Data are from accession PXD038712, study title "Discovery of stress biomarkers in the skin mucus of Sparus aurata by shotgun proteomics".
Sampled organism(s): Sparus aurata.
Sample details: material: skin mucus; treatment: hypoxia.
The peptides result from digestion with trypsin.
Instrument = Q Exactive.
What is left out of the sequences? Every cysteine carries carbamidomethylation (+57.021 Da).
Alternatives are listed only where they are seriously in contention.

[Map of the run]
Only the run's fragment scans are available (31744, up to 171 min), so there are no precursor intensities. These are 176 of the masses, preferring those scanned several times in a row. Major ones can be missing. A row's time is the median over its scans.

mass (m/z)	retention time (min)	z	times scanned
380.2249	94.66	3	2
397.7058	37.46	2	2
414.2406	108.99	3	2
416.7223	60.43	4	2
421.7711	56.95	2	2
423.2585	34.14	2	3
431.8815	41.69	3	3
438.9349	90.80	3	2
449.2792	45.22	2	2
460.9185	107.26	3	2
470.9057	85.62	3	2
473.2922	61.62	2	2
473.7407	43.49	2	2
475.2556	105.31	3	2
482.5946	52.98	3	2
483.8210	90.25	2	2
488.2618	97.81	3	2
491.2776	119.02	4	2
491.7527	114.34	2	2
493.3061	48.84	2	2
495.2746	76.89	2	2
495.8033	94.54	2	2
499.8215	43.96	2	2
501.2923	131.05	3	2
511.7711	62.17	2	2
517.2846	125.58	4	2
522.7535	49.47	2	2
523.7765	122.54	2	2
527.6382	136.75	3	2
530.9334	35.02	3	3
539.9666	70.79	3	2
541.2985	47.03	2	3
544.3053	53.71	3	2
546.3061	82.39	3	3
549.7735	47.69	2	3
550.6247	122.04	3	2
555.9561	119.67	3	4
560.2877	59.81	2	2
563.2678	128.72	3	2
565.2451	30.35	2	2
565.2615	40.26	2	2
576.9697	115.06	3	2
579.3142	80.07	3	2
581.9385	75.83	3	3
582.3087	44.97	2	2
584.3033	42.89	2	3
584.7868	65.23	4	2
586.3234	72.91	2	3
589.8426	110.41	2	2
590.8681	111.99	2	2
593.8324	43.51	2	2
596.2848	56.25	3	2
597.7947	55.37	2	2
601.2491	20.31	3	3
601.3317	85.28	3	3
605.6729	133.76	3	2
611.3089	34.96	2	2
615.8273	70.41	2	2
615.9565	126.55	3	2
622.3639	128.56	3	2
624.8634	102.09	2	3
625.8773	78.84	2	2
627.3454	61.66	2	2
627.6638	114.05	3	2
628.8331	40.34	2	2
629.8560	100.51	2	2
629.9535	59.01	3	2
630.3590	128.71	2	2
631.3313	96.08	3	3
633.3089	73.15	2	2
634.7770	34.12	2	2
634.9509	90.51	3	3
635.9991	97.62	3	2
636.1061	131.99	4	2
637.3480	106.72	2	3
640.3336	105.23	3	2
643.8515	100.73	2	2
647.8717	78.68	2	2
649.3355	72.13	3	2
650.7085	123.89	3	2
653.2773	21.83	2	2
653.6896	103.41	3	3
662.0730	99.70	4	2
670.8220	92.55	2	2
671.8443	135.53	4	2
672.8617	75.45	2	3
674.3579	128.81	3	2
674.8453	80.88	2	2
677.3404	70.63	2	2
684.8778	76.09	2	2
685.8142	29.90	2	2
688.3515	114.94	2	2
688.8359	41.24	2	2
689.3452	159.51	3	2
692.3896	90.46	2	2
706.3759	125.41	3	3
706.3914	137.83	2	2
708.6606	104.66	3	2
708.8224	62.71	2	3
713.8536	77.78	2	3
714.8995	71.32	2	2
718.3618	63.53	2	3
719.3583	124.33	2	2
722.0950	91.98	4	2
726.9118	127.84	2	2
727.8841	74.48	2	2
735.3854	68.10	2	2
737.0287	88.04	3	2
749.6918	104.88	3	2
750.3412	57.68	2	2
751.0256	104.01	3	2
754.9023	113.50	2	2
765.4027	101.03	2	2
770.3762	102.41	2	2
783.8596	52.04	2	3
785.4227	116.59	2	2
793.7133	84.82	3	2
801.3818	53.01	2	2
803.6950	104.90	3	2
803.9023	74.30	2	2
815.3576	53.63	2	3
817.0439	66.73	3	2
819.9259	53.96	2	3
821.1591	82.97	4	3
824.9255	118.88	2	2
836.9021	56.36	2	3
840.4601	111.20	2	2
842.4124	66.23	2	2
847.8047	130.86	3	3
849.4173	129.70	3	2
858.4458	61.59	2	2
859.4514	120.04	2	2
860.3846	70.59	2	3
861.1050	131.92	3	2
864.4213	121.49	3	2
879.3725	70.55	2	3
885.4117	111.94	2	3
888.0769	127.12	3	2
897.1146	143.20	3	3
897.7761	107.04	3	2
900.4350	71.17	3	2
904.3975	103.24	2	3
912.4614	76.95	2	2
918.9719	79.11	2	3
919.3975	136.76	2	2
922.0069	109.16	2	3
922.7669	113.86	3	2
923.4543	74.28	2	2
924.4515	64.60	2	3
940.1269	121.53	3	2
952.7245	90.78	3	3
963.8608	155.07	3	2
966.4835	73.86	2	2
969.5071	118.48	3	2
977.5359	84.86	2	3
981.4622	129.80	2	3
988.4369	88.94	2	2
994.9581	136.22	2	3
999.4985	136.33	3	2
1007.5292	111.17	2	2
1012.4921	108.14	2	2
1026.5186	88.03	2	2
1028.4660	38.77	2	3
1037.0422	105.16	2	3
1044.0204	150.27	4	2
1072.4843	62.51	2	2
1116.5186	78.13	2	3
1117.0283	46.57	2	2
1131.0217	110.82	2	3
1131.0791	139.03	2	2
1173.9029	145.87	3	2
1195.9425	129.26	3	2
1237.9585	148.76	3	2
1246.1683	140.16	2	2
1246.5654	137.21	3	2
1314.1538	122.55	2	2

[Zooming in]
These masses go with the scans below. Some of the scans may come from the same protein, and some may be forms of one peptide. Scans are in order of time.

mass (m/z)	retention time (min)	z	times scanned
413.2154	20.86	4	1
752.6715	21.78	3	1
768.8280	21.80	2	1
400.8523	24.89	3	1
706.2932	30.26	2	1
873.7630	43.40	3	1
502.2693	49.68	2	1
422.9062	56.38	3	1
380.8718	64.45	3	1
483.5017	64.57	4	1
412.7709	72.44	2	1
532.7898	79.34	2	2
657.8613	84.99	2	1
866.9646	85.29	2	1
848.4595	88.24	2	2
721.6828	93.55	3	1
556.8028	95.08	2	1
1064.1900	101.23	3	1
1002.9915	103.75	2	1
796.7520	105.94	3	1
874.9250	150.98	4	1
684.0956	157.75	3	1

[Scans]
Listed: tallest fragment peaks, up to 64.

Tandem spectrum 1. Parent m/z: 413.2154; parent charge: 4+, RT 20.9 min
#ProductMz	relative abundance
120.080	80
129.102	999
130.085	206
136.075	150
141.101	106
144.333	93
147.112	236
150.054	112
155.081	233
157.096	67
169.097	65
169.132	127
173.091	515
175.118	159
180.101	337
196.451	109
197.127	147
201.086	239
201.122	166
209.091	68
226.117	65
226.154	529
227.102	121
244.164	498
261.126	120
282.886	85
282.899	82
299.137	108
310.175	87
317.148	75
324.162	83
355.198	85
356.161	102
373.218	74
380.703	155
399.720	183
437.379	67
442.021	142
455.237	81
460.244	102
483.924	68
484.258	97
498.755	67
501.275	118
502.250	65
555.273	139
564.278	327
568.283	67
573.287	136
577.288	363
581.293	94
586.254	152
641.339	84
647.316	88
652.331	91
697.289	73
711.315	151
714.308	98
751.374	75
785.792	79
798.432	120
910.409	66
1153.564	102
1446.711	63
Proposed sequence: AEAPKPEEPKAEEPK (very strong)
Source protein: Zgc:174935 (zgc:174935, A0A671WX05)
Explained peaks: 147.11 (y1) | 244.16 (y2) | 502.25 (y4) | 573.29 (y5) | 798.43 (y7) | 399.72 (y7(2+)) | 1153.56 (y10) | 577.29 (y10(2+)) | 641.34 (y11(2+)) | 460.24 (y12(3+)) | 483.92 (y13(3+)) | 201.09 (b2) | 129.10 (y1-H2O) | 130.09 (y1-NH3) | 226.15 (y2-H2O) | 355.20 (y3-H2O) | 555.27 (y5-H2O) | 455.24 (y8-H2O(2+)) | 568.28 (y10-H2O(2+)) | 173.09 (a2) | 581.29 (internal-PKPEE) | 652.33 (internal-PEEPKA) | 484.26 (y13(3+) 13C)

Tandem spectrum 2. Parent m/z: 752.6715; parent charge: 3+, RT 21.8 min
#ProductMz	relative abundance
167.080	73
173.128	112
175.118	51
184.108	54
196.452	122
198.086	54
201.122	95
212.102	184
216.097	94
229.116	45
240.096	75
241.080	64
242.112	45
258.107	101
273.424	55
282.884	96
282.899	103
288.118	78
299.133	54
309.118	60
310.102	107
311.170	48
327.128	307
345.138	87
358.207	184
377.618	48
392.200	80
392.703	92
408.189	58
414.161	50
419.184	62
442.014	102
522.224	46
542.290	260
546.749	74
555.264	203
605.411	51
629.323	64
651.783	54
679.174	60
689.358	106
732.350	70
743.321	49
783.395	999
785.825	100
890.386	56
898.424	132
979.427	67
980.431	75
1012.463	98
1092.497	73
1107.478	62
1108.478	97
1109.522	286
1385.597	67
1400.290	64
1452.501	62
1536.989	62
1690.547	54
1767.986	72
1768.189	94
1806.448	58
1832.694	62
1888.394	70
Proposed sequence: LSQESSEQSGNPNDPGSPSPNK (strong)
Source protein: TBC1 domain family member 2B (TBC1D2B, A0A671UHU1)
Explained peaks: 358.21 (y3) | 542.29 (y5) | 629.32 (y6) | 783.40 (y8) | 392.20 (y8(2+)) | 898.42 (y9) | 1012.46 (y10) | 1109.52 (y11) | 555.26 (y11(2+)) | 201.12 (b2) | 1092.50 (y11-NH3) | 546.75 (y11-NH3(2+)) | 311.17 (b3-H2O) | 743.32 (b7-H2O) | 173.13 (a2) | 184.11 (internal-NP-CO) | 198.09 (internal-SQ-H2O) | 212.10 (internal-NP) | 216.10 (internal-SQ) | 240.10 (internal-QE-H2O) | 242.11 (internal-PGS) | 258.11 (internal-QE) | 299.13 (internal-SPN) | 327.13 (internal-PND) | 345.14 (internal-SQE)

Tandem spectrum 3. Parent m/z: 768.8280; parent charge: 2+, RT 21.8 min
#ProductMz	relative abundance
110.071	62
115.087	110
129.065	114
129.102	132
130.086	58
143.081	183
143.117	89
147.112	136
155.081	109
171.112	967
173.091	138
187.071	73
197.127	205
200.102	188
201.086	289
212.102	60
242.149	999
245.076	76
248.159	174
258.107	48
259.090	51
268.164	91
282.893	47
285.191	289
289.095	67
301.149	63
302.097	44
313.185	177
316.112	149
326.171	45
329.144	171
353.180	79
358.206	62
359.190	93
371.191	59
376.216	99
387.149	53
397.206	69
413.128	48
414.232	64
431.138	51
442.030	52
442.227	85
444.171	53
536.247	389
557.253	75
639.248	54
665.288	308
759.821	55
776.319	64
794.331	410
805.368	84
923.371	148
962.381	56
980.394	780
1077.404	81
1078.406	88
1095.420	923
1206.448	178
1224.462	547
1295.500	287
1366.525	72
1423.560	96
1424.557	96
Proposed sequence: LGAAEDGEEECQTK (very strong)
Source protein: INO80 complex subunit E (si:ch73-54f23.2, A0A671YJC8)
Explained peaks: 147.11 (y1) | 248.16 (y2) | 376.22 (y3) | 536.25 (y4) | 665.29 (y5) | 794.33 (y6) | 923.37 (y7) | 980.39 (y8) | 1095.42 (y9) | 1224.46 (y10) | 1295.50 (y11) | 1366.53 (y12) | 1423.56 (y13) | 171.11 (b2) | 242.15 (b3) | 313.19 (b4) | 442.23 (b5) | 557.25 (b6) | 129.10 (y1-H2O) | 130.09 (y1-NH3) | 358.21 (y3-H2O) | 359.19 (y3-NH3) | 776.32 (y6-H2O) | 962.38 (y8-H2O) | 1077.40 (y9-H2O) | 1206.45 (y10-H2O) | 639.25 (y11-H2O(2+)) | 143.12 (a2) | 285.19 (a4) | 414.23 (a5) | 759.82 (precursor-H2O(2+)) | 115.09 (internal-AA-CO) | 129.07 (internal-GA) | 143.08 (internal-AA) | 173.09 (internal-AE-CO) | 187.07 (internal-GE) | 200.10 (internal-GAA) | 201.09 (internal-AE) | 245.08 (internal-ED) | 259.09 (internal-EE) | 289.10 (internal-CQ) | 302.10 (internal-EDG) | 316.11 (internal-AED) | 329.14 (internal-GAAE) | 387.15 (internal-AAED) | 431.14 (internal-EDGE) | 1078.41 (y9-H2O 13C) | 1424.56 (y13 13C)

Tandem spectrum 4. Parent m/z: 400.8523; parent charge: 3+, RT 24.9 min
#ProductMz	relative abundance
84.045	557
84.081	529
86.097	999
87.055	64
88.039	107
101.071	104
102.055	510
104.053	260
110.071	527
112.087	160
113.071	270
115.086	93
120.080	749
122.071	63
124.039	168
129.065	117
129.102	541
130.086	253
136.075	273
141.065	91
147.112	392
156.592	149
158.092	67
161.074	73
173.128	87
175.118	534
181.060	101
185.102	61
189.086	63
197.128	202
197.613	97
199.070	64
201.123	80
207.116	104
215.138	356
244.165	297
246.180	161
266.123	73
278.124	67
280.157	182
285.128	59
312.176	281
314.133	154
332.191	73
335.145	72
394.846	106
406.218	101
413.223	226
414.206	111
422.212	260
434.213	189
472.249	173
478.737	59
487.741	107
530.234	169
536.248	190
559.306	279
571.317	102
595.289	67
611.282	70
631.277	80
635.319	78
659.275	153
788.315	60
Proposed sequence: [-17.0265]-QDFREETHR (very strong)
Source protein: Pyridoxal-dependent decarboxylase domain-containing protein 1 (PDXDC1, A0A671V460)
Explained peaks: 175.12 (y1) | 312.18 (y2) | 156.59 (y2(2+)) | 413.22 (y3) | 207.12 (y3(2+)) | 414.21 (y6(2+)) | 487.74 (y7(2+)) | 530.23 (b4) | 659.28 (b5) | 788.32 (b6) | 158.09 (y1-NH3) | 478.74 (y7-H2O(2+)) | 536.25 (y8-H2O(2+)) | 84.05 (a1) | 199.07 (a2) | 631.28 (a5) | 394.85 (precursor-H2O(3+)) | 88.04 (imm D) | 101.07 (imm Q) | 102.06 (imm E) | 110.07 (imm H) | 112.09 (imm R-NH3) | 120.08 (imm F)

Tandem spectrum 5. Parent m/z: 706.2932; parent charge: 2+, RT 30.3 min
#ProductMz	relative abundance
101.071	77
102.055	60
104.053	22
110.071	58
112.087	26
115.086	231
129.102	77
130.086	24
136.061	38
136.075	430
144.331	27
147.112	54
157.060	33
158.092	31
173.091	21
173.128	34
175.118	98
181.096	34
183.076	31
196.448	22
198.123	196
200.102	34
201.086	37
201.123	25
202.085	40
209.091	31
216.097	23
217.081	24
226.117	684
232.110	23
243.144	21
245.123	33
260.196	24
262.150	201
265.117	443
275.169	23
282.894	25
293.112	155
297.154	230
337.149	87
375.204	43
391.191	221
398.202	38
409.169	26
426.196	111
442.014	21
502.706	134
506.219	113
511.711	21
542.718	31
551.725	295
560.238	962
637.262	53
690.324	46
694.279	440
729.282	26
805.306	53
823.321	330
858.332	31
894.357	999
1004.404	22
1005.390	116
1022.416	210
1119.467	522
Proposed sequence: YEPQAEGMDESR (very strong)
Source protein: Pyridoxal-dependent decarboxylase domain-containing protein 1 (PDXDC1, A0A671V460)
Explained peaks: 175.12 (y1) | 262.15 (y2) | 391.19 (y3) | 506.22 (y4) | 637.26 (y5) | 694.28 (y6) | 823.32 (y7) | 894.36 (y8) | 1022.42 (y9) | 511.71 (y9(2+)) | 1119.47 (y10) | 560.24 (y10(2+)) | 293.11 (b2) | 158.09 (y1-NH3) | 245.12 (y2-NH3) | 805.31 (y7-H2O) | 1004.40 (y9-H2O) | 1005.39 (y9-NH3) | 502.71 (y9-H2O(2+)) | 551.73 (y10-NH3(2+)) | 265.12 (a2) | 173.09 (internal-AE-CO) | 183.08 (internal-AE-H2O) | 198.12 (internal-PQ-CO) | 200.10 (internal-QA) | 201.09 (internal-AE) | 217.08 (internal-ES) | 226.12 (internal-PQ) | 297.15 (internal-PQA) | 426.20 (internal-EPQA) | 101.07 (imm Q) | 102.06 (imm E) | 104.05 (imm M) | 112.09 (imm R-NH3) | 136.08 (imm Y)

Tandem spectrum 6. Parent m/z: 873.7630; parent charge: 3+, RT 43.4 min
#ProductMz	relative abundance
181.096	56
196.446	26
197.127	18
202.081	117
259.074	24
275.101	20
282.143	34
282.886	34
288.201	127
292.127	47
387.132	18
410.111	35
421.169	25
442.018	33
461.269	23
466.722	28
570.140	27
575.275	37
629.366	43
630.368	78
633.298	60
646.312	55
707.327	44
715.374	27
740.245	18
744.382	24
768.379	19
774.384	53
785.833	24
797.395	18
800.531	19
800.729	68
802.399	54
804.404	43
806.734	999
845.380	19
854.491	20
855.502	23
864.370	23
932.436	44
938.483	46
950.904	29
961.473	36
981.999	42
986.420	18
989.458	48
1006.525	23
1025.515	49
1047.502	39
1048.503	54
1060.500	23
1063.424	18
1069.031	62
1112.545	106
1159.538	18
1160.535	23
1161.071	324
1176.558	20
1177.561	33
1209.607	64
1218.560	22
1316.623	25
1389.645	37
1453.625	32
Proposed sequence: SNPPSSSSPRPPLPSAAGPQSGASTER (very strong)
Source protein: Ataxin-2-like protein (LOC115571262, A0A671YLL6)
Explained peaks: 282.14 (y5(2+)) | 707.33 (y7) | 932.44 (y9) | 466.72 (y9(2+)) | 989.46 (y10) | 1060.50 (y11) | 1218.56 (y13) | 938.48 (y19(2+)) | 982.00 (y20(2+)) | 1025.52 (y21(2+)) | 1069.03 (y22(2+)) | 1112.55 (y23(2+)) | 1161.07 (y24(2+)) | 774.38 (y24(3+)) | 1209.61 (y25(2+)) | 806.73 (y25(3+)) | 202.08 (b2)

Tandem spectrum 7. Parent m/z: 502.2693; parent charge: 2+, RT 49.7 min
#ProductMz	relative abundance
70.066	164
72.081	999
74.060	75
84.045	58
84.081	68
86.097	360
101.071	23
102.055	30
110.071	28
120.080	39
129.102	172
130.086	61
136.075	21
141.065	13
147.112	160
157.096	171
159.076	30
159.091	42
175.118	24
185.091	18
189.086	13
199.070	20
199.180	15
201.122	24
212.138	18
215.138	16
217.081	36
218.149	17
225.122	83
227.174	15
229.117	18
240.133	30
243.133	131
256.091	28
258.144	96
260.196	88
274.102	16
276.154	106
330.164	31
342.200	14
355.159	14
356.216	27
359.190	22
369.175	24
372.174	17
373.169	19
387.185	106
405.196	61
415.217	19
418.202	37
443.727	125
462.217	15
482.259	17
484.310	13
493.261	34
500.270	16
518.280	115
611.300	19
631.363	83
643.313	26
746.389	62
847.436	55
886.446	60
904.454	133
Proposed sequence: VGTDILEEK (very strong)
Source protein: Elongation factor 1-beta (EEF1B2, A0A671YXD7)
Explained peaks: 147.11 (y1) | 276.15 (y2) | 405.20 (y3) | 518.28 (y4) | 631.36 (y5) | 746.39 (y6) | 847.44 (y7) | 904.45 (y8) | 157.10 (b2) | 258.14 (b3) | 373.17 (b4) | 130.09 (y1-NH3) | 387.19 (y3-H2O) | 500.27 (y4-H2O) | 415.22 (y7-H2O(2+)) | 886.45 (y8-H2O) | 443.73 (y8-H2O(2+)) | 240.13 (b3-H2O) | 355.16 (b4-H2O) | 129.10 (a2) | 493.26 (precursor-H2O(2+)) | 141.07 (internal-GT-H2O) | 159.08 (internal-GT) | 189.09 (internal-TD-CO) | 199.07 (internal-TD-H2O) | 199.18 (internal-IL-CO) | 201.12 (internal-DI-CO) | 215.14 (internal-LE-CO) | 217.08 (internal-TD) | 225.12 (internal-LE-H2O) | 227.17 (internal-IL) | 229.12 (internal-DI) | 243.13 (internal-LE) | 256.09 (internal-GTD-H2O) | 274.10 (internal-GTD) | 330.16 (internal-TDI) | 342.20 (internal-DIL) | 356.22 (internal-ILE) | 372.17 (internal-LEE) | 72.08 (imm V) | 74.06 (imm T) | 84.05 (imm E-H2O) | 84.08 (imm K-NH3) | 86.10 (imm L/I) | 102.06 (imm E)

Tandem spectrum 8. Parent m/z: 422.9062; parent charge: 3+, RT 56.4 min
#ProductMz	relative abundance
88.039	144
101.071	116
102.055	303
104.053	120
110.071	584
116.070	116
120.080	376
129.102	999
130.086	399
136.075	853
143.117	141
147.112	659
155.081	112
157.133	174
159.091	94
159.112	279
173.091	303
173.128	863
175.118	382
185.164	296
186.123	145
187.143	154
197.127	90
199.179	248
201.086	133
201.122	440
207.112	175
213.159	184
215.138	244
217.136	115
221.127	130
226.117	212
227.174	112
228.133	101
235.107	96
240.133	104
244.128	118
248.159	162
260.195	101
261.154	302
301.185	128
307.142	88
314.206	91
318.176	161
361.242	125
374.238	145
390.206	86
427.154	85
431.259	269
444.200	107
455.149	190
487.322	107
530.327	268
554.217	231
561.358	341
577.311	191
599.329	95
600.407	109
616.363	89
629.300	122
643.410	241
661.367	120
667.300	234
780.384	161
Proposed sequence: LSDDHVLILNK (very strong)
Source protein: Caspase-8-like (LOC115573378, A0A671WWF6)
Explained peaks: 147.11 (y1) | 261.15 (y2) | 374.24 (y3) | 487.32 (y4) | 600.41 (y5) | 577.31 (y10(2+)) | 201.12 (b2) | 667.30 (b6) | 780.38 (b7) | 129.10 (y1-H2O) | 130.09 (y1-NH3) | 244.13 (y2-NH3) | 173.13 (a2) | 455.15 (internal-SDDH) | 88.04 (imm D) | 110.07 (imm H)

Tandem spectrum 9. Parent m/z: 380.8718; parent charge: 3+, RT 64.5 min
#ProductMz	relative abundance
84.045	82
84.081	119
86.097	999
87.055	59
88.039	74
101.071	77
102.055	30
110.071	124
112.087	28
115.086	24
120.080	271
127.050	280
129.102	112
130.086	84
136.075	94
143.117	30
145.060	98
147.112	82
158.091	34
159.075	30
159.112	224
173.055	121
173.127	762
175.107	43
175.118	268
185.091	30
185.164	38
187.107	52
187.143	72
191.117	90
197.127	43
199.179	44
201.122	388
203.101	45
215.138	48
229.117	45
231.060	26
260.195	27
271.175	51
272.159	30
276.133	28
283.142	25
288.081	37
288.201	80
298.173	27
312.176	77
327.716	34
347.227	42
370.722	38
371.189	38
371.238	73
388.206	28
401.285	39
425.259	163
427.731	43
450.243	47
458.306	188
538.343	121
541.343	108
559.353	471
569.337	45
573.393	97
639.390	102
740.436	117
Proposed sequence: GDDITTILHR (very strong)
Source protein: Caspase-8-like (LOC115573378, A0A671WWF6)
Explained peaks: 175.12 (y1) | 312.18 (y2) | 425.26 (y3) | 538.34 (y4) | 639.39 (y5) | 740.44 (y6) | 370.72 (y6(2+)) | 173.06 (b2) | 288.08 (b3) | 158.09 (y1-NH3) | 145.06 (a2) | 86.10 (imm L/I) | 88.04 (imm D) | 110.07 (imm H) | 112.09 (imm R-NH3)

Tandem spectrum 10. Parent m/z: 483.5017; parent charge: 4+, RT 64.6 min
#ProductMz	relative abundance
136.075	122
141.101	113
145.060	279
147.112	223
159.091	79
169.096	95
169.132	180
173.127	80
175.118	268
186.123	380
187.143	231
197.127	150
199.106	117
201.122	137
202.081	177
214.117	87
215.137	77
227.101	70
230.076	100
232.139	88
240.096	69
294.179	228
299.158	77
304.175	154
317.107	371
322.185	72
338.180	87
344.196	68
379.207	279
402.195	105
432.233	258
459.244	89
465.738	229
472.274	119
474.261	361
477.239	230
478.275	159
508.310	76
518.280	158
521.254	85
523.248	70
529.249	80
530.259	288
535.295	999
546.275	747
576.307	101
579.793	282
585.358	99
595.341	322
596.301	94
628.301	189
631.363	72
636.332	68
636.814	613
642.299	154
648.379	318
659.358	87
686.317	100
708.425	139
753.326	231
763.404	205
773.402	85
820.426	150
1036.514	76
Proposed sequence: RFQNINVENIEENRR (very strong)
Source protein: Fructose-bisphosphate aldolase B (aldob, P53447)
Explained peaks: 175.12 (y1) | 465.74 (y7(2+)) | 530.26 (y8(2+)) | 579.79 (y9(2+)) | 636.81 (y10(2+)) | 304.18 (b2) | 432.23 (b3) | 546.28 (b4) | 659.36 (b5) | 773.40 (b6) | 686.32 (y5-NH3) | 521.25 (y8-H2O(2+)) | 628.30 (y10-NH3(2+)) | 529.25 (b4-NH3) | 518.28 (a4) | 631.36 (a5)

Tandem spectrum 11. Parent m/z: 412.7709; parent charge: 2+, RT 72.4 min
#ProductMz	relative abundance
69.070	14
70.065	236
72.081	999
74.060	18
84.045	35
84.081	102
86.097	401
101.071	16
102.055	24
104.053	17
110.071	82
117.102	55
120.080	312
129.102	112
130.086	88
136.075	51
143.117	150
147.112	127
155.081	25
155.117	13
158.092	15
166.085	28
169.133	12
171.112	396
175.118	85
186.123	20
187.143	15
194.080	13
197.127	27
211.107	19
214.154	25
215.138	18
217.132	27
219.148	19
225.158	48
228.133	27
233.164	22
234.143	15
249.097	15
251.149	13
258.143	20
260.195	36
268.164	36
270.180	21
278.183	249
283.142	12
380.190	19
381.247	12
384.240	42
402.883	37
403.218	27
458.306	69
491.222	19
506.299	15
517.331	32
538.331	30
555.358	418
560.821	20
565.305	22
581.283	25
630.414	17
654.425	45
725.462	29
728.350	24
Proposed sequence: VAVPGLLR (very strong)
Source protein: INO80 complex subunit E (si:ch73-54f23.2, A0A671YJC8)
Explained peaks: 175.12 (y1) | 458.31 (y4) | 555.36 (y5) | 278.18 (y5(2+)) | 654.43 (y6) | 725.46 (y7) | 171.11 (b2) | 270.18 (b3) | 158.09 (y1-NH3) | 538.33 (y5-NH3) | 143.12 (a2) | 155.08 (internal-PG) | 169.13 (internal-VP-CO) | 197.13 (internal-VP) | 268.16 (internal-AVP) | 381.25 (internal-PGLL) | 70.07 (imm P) | 72.08 (imm V) | 86.10 (imm L/I)

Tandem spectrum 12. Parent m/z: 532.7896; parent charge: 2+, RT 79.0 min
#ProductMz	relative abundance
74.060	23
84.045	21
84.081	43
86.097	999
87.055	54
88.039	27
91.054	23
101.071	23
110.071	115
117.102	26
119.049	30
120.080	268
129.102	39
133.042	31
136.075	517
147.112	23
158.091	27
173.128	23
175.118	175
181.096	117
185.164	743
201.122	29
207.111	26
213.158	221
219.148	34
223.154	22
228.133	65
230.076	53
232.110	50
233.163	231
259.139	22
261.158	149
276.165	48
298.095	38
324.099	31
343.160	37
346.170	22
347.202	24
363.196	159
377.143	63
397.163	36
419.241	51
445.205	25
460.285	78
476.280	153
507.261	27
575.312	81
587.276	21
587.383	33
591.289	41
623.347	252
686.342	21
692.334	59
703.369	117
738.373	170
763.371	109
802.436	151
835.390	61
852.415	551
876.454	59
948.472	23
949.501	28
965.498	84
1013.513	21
Proposed sequence: VLNDFLSTR (very strong)
Source protein: Elongation factor 1-beta (EEF1B2, A0A671YXD7)
Explained peaks: 175.12 (y1) | 276.17 (y2) | 363.20 (y3) | 476.28 (y4) | 623.35 (y5) | 738.37 (y6) | 852.42 (y7) | 965.50 (y8) | 213.16 (b2) | 158.09 (y1-NH3) | 259.14 (y2-NH3) | 346.17 (y3-NH3) | 835.39 (y7-NH3) | 948.47 (y8-NH3) | 185.16 (a2) | 173.13 (internal-LS-CO) | 201.12 (internal-LS) | 228.13 (internal-LN) | 230.08 (internal-ND) | 233.16 (internal-FL-CO) | 261.16 (internal-FL) | 343.16 (internal-LND) | 377.14 (internal-NDF) | 74.06 (imm T) | 86.10 (imm L/I) | 87.06 (imm N) | 88.04 (imm D) | 120.08 (imm F)

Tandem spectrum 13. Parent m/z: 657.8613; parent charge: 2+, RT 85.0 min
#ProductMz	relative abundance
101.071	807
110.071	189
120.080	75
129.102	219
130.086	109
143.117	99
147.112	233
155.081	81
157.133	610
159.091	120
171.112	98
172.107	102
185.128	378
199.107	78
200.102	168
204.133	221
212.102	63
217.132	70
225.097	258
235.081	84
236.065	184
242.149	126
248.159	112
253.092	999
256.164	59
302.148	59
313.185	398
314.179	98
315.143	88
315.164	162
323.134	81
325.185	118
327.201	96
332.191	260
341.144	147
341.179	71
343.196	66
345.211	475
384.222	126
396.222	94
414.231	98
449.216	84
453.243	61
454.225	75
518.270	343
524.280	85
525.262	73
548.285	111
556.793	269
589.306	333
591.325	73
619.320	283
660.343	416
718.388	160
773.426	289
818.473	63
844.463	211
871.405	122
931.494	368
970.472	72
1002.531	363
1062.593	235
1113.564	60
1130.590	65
Proposed sequence: ALQASALAAWQGK (very strong)
Source protein: Fructose-bisphosphate aldolase B (aldob, P53447)
Explained peaks: 147.11 (y1) | 204.13 (y2) | 332.19 (y3) | 518.27 (y4) | 589.31 (y5) | 660.34 (y6) | 773.43 (y7) | 844.46 (y8) | 931.49 (y9) | 1002.53 (y10) | 1130.59 (y11) | 185.13 (b2) | 313.19 (b3) | 384.22 (b4) | 129.10 (y1-H2O) | 130.09 (y1-NH3) | 314.18 (y3-H2O) | 315.16 (y3-NH3) | 1113.56 (y11-NH3) | 556.79 (y11-H2O(2+)) | 453.24 (b5-H2O) | 454.23 (b5-NH3) | 524.28 (b6-H2O) | 525.26 (b6-NH3) | 157.13 (a2) | 172.11 (internal-QA-CO) | 200.10 (internal-QA) | 242.15 (internal-LQ) | 256.16 (internal-ALA) | 315.14 (internal-WQ) | 327.20 (internal-ALAA) | 343.20 (internal-ASAL) | 101.07 (imm Q) | 159.09 (imm W)
Probable second peptide in the scan: DHPFGFVAVPTK (2+), giving 248.16 (y2) | 253.09 (b2) | 345.21 (y3) | 818.47 (y8) | 871.41 (b8) | 970.47 (b9) | 1062.59 (y10)

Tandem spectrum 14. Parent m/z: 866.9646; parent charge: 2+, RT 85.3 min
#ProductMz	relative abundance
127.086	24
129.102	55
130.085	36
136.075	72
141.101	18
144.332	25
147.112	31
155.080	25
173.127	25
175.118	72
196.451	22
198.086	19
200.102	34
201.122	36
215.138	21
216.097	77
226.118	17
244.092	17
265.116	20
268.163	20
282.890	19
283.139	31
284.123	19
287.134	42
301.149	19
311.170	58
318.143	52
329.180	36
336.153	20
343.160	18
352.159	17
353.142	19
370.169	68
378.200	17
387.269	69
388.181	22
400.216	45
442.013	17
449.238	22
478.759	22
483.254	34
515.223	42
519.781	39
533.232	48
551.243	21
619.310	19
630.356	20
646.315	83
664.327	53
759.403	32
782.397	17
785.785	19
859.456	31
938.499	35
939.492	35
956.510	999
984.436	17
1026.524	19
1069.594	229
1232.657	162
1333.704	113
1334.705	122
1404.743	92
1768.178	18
Proposed sequence: ISQATYIPTQQDVLR (very strong)
Source protein: a variant or close relative of Adenylate cyclase-inhibiting G alpha protein (LOC115586757, A0A671XR47)
Explained peaks: 175.12 (y1) | 387.27 (y3) | 630.36 (y5) | 859.46 (y7) | 956.51 (y8) | 478.76 (y8(2+)) | 1069.59 (y9) | 1232.66 (y10) | 1333.70 (y11) | 1404.74 (y12) | 201.12 (b2) | 329.18 (b3) | 400.22 (b4) | 664.33 (b6) | 938.50 (y8-H2O) | 939.49 (y8-NH3) | 311.17 (b3-H2O) | 483.25 (b5-H2O) | 646.32 (b6-H2O) | 759.40 (b7-H2O) | 173.13 (a2) | 198.09 (internal-SQ-H2O) | 200.10 (internal-QA) | 216.10 (internal-SQ) | 244.09 (internal-QD) | 265.12 (internal-TY) | 283.14 (internal-QAT-H2O) | 287.13 (internal-SQA) | 301.15 (internal-QAT) | 318.14 (internal-ATY-H2O) | 336.15 (internal-ATY) | 343.16 (internal-QDV) | 378.20 (internal-TYI) | 388.18 (internal-SQAT) | 449.24 (internal-ATYI) | 136.08 (imm Y) | 1334.71 (y11 13C)

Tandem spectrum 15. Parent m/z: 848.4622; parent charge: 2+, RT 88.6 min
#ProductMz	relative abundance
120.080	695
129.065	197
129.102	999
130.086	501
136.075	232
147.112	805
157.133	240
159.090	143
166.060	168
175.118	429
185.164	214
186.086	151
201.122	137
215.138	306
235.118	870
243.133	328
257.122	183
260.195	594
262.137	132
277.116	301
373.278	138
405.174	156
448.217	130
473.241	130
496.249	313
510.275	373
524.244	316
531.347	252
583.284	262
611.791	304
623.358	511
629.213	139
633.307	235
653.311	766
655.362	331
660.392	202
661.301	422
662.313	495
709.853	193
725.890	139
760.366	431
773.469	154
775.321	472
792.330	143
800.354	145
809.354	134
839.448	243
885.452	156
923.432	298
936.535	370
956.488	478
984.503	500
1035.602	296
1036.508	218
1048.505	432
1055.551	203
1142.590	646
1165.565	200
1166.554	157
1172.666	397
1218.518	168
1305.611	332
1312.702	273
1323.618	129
Proposed sequence: ALSDHHVYLEGTLLK (very strong)
Source protein: Fructose-bisphosphate aldolase B (aldob, P53447)
Explained peaks: 147.11 (y1) | 260.20 (y2) | 373.28 (y3) | 531.35 (y5) | 660.39 (y6) | 773.47 (y7) | 936.54 (y8) | 1035.60 (y9) | 1172.67 (y10) | 655.36 (y11(2+)) | 524.24 (b5) | 661.30 (b6) | 760.37 (b7) | 923.43 (b8) | 1036.51 (b9) | 1165.57 (b10) | 583.28 (b10(2+)) | 611.79 (b11(2+)) | 1323.62 (b12) | 662.31 (b12(2+)) | 129.10 (y1-H2O) | 130.09 (y1-NH3) | 1305.61 (b12-H2O) | 653.31 (b12-H2O(2+)) | 709.85 (b13-H2O(2+)) | 157.13 (a2) | 496.25 (a5) | 633.31 (a6) | 839.45 (precursor-H2O(2+)) | 201.12 (internal-LS) | 215.14 (internal-TL) | 243.13 (internal-LE) | 136.08 (imm Y)

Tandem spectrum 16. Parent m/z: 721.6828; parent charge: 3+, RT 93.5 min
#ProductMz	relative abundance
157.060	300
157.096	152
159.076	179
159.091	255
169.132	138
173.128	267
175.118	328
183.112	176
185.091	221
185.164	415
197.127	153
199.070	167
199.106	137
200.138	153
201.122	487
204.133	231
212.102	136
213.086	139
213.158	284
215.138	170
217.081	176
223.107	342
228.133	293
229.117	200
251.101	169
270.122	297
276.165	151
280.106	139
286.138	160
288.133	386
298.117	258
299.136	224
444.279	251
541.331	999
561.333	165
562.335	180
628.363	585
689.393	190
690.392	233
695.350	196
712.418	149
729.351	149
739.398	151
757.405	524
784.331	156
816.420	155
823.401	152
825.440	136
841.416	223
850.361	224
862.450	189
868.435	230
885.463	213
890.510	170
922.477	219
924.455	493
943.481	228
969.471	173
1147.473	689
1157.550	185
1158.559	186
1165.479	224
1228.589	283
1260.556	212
Proposed sequence: EWSENRFTDLQESPPSLK (strong)
Source protein: Caspase-8-like (LOC115573378, A0A671WWF6)
Explained peaks: 444.28 (y4) | 541.33 (y5) | 628.36 (y6) | 757.41 (y7) | 885.46 (y8) | 816.42 (y14(2+)) | 924.46 (y16(2+)) | 1165.48 (b9) | 739.40 (y7-H2O) | 868.44 (y8-NH3) | 298.12 (b2-H2O) | 784.33 (b6-H2O) | 1147.47 (b9-H2O) | 1260.56 (b10-H2O) | 288.13 (a2) | 159.09 (imm W)

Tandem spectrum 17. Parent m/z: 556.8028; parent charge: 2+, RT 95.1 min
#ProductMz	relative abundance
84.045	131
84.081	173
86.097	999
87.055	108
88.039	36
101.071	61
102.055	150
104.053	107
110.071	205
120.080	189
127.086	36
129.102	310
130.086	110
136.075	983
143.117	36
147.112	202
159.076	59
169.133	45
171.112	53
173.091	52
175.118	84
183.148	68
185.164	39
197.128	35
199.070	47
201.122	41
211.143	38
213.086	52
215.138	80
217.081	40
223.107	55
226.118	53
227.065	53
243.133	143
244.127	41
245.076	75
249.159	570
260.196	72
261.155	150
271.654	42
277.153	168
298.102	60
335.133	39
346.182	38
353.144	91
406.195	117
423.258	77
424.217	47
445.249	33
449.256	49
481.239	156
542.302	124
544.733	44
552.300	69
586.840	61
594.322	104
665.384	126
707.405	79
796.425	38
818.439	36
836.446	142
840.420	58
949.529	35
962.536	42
Proposed sequence: YLELLGYNK (very strong)
Source protein: Protein transport protein Sec31A (SEC31A, A0A671WPR0)
Explained peaks: 147.11 (y1) | 261.16 (y2) | 424.22 (y3) | 481.24 (y4) | 594.32 (y5) | 707.41 (y6) | 836.45 (y7) | 949.53 (y8) | 277.15 (b2) | 406.20 (b3) | 129.10 (y1-H2O) | 130.09 (y1-NH3) | 244.13 (y2-NH3) | 818.44 (y7-H2O) | 249.16 (a2) | 143.12 (internal-LG-CO) | 171.11 (internal-LG) | 215.14 (internal-LE-CO) | 243.13 (internal-LE) | 335.13 (internal-GYN) | 84.05 (imm E-H2O) | 84.08 (imm K-NH3) | 86.10 (imm L/I) | 87.06 (imm N) | 102.06 (imm E) | 136.08 (imm Y)
Probable second peptide in the scan: EDAMLEYLK (2+), giving 245.08 (b2) | 260.20 (y2) | 423.26 (y3) | 552.30 (y4) | 665.38 (y5) | 796.43 (y6)

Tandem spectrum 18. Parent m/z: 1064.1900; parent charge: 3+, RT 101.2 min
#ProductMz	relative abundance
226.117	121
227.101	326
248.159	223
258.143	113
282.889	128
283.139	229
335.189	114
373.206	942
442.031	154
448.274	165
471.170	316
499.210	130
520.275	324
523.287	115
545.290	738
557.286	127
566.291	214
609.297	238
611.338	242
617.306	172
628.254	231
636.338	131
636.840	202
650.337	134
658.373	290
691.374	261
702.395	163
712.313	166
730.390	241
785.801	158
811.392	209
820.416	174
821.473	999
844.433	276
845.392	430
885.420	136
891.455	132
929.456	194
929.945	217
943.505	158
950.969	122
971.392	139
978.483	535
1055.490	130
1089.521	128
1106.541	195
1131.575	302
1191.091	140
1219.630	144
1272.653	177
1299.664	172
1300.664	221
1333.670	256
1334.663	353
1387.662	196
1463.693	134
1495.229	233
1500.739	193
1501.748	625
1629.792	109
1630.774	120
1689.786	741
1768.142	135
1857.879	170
Proposed sequence: TTPSSSIHPPISQPAPEEDLQSASNVFPEK (strong)
Source protein: Pyridoxal-dependent decarboxylase domain-containing protein 1 (PDXDC1, A0A671V460)
Explained peaks: 373.21 (y3) | 520.28 (y4) | 820.42 (y7) | 891.46 (y8) | 978.48 (y9) | 1106.54 (y10) | 1219.63 (y11) | 1334.66 (y12) | 1463.69 (y13) | 1689.79 (y15) | 845.39 (y15(2+)) | 1857.88 (y17) | 811.39 (b8) | 1333.67 (b13) | 1501.75 (b15) | 258.14 (y2-H2O) | 1089.52 (y10-NH3) | 471.17 (internal-PEED) | 523.29 (internal-PPISQ) | 609.30 (internal-PSSSIH) | 712.31 (internal-PEEDLQ)

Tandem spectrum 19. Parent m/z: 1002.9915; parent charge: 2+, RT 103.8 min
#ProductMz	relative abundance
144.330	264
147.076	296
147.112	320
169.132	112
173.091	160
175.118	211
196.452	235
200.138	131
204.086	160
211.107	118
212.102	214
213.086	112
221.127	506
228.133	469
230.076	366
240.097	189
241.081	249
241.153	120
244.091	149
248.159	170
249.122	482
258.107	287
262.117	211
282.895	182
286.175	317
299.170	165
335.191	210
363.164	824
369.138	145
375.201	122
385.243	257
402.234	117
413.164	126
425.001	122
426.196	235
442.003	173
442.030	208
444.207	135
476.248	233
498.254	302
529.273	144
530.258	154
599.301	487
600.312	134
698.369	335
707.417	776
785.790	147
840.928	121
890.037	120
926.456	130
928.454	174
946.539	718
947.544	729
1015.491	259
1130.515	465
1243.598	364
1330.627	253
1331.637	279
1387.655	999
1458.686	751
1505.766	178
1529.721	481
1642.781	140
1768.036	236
Proposed sequence: TFNLAAGSLDSTEVTYSTK (very strong)
Source protein: Pyridoxal-dependent decarboxylase domain-containing protein 1 (PDXDC1, A0A671V460)
Explained peaks: 147.11 (y1) | 248.16 (y2) | 335.19 (y3) | 498.25 (y4) | 599.30 (y5) | 698.37 (y6) | 928.45 (y8) | 1015.49 (y9) | 1130.52 (y10) | 1243.60 (y11) | 1330.63 (y12) | 1387.66 (y13) | 1458.69 (y14) | 1529.72 (y15) | 249.12 (b2) | 363.16 (b3) | 476.25 (b4) | 529.27 (b5-H2O) | 530.26 (b5-NH3) | 600.31 (b6-H2O) | 221.13 (a2) | 200.14 (internal-NL-CO) | 228.13 (internal-NL) | 262.12 (internal-FN) | 299.17 (internal-NLA) | 375.20 (internal-FNL) | 1331.64 (y12 13C)
Probable second peptide in the scan: TAIVIQDDSLPAAPPPQIR (2+), giving 173.09 (b2) | 175.12 (y1) | 286.18 (b3) | 385.24 (b4) | 707.42 (y6) | 946.54 (y9)

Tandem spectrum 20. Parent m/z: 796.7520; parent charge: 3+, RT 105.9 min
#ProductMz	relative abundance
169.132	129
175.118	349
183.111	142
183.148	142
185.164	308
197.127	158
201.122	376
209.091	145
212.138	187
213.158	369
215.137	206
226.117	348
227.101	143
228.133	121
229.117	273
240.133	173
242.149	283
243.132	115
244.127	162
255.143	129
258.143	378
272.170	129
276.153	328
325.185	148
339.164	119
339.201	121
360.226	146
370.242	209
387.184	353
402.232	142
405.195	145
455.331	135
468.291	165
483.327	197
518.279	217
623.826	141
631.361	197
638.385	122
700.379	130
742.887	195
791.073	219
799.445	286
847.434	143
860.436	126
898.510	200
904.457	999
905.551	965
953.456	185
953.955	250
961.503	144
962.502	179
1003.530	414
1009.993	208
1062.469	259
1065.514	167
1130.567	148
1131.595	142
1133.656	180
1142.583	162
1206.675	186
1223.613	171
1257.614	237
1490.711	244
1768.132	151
Compared with scan 7, the neutral mass is about 1384.71 Da heavier. Recurring here: scan 7's y2, y3, y4, y5, y7 and y8.
Proposed sequence: KLQIGCVVEDDKVGTDILEEK (very strong)
Source protein: Elongation factor 1-beta (EEF1B2, A0A671YXD7)
Explained peaks: 276.15 (y2) | 405.20 (y3) | 518.28 (y4) | 631.36 (y5) | 847.43 (y7) | 904.46 (y8) | 1003.53 (y9) | 623.83 (y11(2+)) | 1490.71 (y13) | 953.46 (y17(2+)) | 1009.99 (y18(2+)) | 1130.57 (y20(2+)) | 370.24 (b3) | 483.33 (b4) | 700.38 (b6) | 799.45 (b7) | 898.51 (b8) | 1142.58 (b10) | 1257.61 (b11) | 742.89 (b13(2+)) | 258.14 (y2-H2O) | 387.18 (y3-H2O) | 1065.51 (y19-NH3(2+)) | 455.33 (a4) | 791.07 (precursor-NH3(3+)) | 201.12 (internal-VE-CO) | 215.14 (internal-LE-CO) | 229.12 (internal-VE) | 242.15 (internal-LQ) | 243.13 (internal-LE) | 244.13 (internal-DK) | 953.96 (y17(2+) 13C)

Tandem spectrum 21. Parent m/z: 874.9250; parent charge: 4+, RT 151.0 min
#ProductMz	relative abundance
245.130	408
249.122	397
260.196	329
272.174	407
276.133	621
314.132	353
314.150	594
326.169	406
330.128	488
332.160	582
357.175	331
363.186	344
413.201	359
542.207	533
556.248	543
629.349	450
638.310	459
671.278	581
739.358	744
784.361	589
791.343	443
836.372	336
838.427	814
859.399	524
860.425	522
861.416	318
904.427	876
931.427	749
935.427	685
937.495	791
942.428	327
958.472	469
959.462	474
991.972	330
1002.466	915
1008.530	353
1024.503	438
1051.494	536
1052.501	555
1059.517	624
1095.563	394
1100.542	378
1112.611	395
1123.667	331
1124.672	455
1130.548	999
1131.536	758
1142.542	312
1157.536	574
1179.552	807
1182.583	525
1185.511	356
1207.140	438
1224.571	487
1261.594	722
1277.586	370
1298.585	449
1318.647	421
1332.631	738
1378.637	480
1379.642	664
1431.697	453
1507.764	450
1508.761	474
Proposed sequence: DLQADGSHPTYIPEEADILVAMATVDDFVAHR (strong)
Source protein: Caspase-8-like (LOC115573378, A0A671WWF6)
Explained peaks: 629.35 (y5) | 859.40 (y7) | 958.47 (y8) | 1059.52 (y9) | 1130.55 (y10) | 1261.59 (y11) | 1332.63 (y12) | 1431.70 (y13) | 357.18 (b3) | 1185.51 (b11) | 1298.59 (b12) | 330.13 (internal-EEA) | 542.21 (internal-PEEAD)

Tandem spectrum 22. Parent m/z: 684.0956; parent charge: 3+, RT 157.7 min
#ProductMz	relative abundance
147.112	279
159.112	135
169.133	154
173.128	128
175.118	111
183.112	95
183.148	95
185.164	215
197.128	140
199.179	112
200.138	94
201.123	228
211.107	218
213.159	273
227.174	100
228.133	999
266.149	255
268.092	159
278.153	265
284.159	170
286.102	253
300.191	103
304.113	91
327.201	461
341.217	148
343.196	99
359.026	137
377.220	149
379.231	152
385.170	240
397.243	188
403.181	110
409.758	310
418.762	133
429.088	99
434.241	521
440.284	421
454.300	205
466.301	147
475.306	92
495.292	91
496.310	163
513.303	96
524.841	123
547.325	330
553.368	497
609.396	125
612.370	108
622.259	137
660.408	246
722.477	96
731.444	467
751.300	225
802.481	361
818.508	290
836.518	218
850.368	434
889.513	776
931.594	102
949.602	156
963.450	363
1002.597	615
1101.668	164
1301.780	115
Proposed sequence: VQVILPVSLVLSAALLGVMK (very strong)
Source protein: Zgc:174935 (zgc:174935, A0A671WX05)
Explained peaks: 147.11 (y1) | 278.15 (y2) | 377.22 (y3) | 434.24 (y4) | 547.33 (y5) | 660.41 (y6) | 731.44 (y7) | 802.48 (y8) | 889.51 (y9) | 1002.60 (y10) | 1101.67 (y11) | 1301.78 (y13) | 228.13 (b2) | 327.20 (b3) | 440.28 (b4) | 553.37 (b5) | 836.52 (b8) | 949.60 (b9) | 211.11 (b2-NH3) | 818.51 (b8-H2O) | 931.59 (b9-H2O) | 200.14 (a2) | 169.13 (internal-PV-CO) | 173.13 (internal-SL-CO) | 183.11 (internal-SL-H2O) | 185.16 (internal-VI-CO) | 197.13 (internal-PV) | 199.18 (internal-IL-CO) | 201.12 (internal-SL) | 213.16 (internal-VI) | 227.17 (internal-IL) | 266.15 (internal-PVS-H2O) | 284.16 (internal-PVS) | 300.19 (internal-VSL) | 341.22 (internal-QVI) | 343.20 (internal-LSAA) | 397.24 (internal-LPVS) | 454.30 (internal-QVIL) | 496.31 (internal-PVSLV) | 609.40 (internal-PVSLVL)

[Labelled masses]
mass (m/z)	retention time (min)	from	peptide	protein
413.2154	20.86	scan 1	AEAPKPEEPKAEEPK	Zgc:174935 (A0A671WX05)
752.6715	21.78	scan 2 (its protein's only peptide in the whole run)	LSQESSEQSGNPNDPGSPSPNK	TBC1D2B (rests on one peptide)
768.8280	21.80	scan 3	LGAAEDGEEECQTK	si:ch73-54f23.2
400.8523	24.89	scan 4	[-17.0265]-QDFREETHR	PDXDC1
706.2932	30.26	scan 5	YEPQAEGMDESR	PDXDC1
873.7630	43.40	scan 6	SNPPSSSSPRPPLPSAAGPQSGASTER	Ataxin-2-like protein (A0A671YLL6)
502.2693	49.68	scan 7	VGTDILEEK	EEF1B2
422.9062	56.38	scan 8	LSDDHVLILNK	Caspase-8-like (A0A671WWF6)
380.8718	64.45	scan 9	GDDITTILHR	Caspase-8-like (A0A671WWF6)
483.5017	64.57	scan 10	RFQNINVENIEENRR	aldob
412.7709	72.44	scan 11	VAVPGLLR	si:ch73-54f23.2
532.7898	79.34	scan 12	VLNDFLSTR	EEF1B2
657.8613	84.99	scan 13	ALQASALAAWQGK	aldob
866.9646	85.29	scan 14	ISQATYIPTQQDVLR	a variant or close relative of Adenylate cyclase-inhibiting G alpha protein (A0A671XR47)
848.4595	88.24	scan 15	ALSDHHVYLEGTLLK	aldob
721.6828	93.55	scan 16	EWSENRFTDLQESPPSLK	Caspase-8-like (A0A671WWF6)
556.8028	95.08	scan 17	YLELLGYNK	SEC31A
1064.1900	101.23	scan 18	TTPSSSIHPPISQPAPEEDLQSASNVFPEK	PDXDC1
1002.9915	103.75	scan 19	TFNLAAGSLDSTEVTYSTK	PDXDC1
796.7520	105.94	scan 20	KLQIGCVVEDDKVGTDILEEK	EEF1B2
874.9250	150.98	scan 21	DLQADGSHPTYIPEEADILVAMATVDDFVAHR	Caspase-8-like (A0A671WWF6)
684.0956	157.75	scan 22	VQVILPVSLVLSAALLGVMK	Zgc:174935 (A0A671WX05)

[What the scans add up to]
- Scans 1 and 22: 2 peptides of Zgc:174935 (zgc:174935, A0A671WX05). These scans cover residues 3-22 and 194-208 of its 263 residues.
- Scans 3 and 11: 2 peptides of INO80 complex subunit E (si:ch73-54f23.2, A0A671YJC8). These scans cover residues 108-115 and 166-179 of its 508 residues.
- Scans 4, 5, 18 and 19: 4 peptides of Pyridoxal-dependent decarboxylase domain-containing protein 1 (PDXDC1, A0A671V460). These scans cover residues 486-494, 515-526, 652-670 and 723-752 of its 785 residues.
- Scans 7, 12 and 20: 3 peptides of Elongation factor 1-beta (EEF1B2, A0A671YXD7). These scans cover residues 14-22 and 188-208 of its 227 residues.
- Scans 8, 9, 16 and 21: 4 peptides of Caspase-8-like (LOC115573378, A0A671WWF6). These scans cover residues 18-28, 206-223, 306-337 and 360-369 of its 407 residues.
- Scans 10, 13 and 15: 3 peptides of Fructose-bisphosphate aldolase B (aldob, P53447). These scans cover residues 43-57, 216-230 and 305-317 of its 364 residues.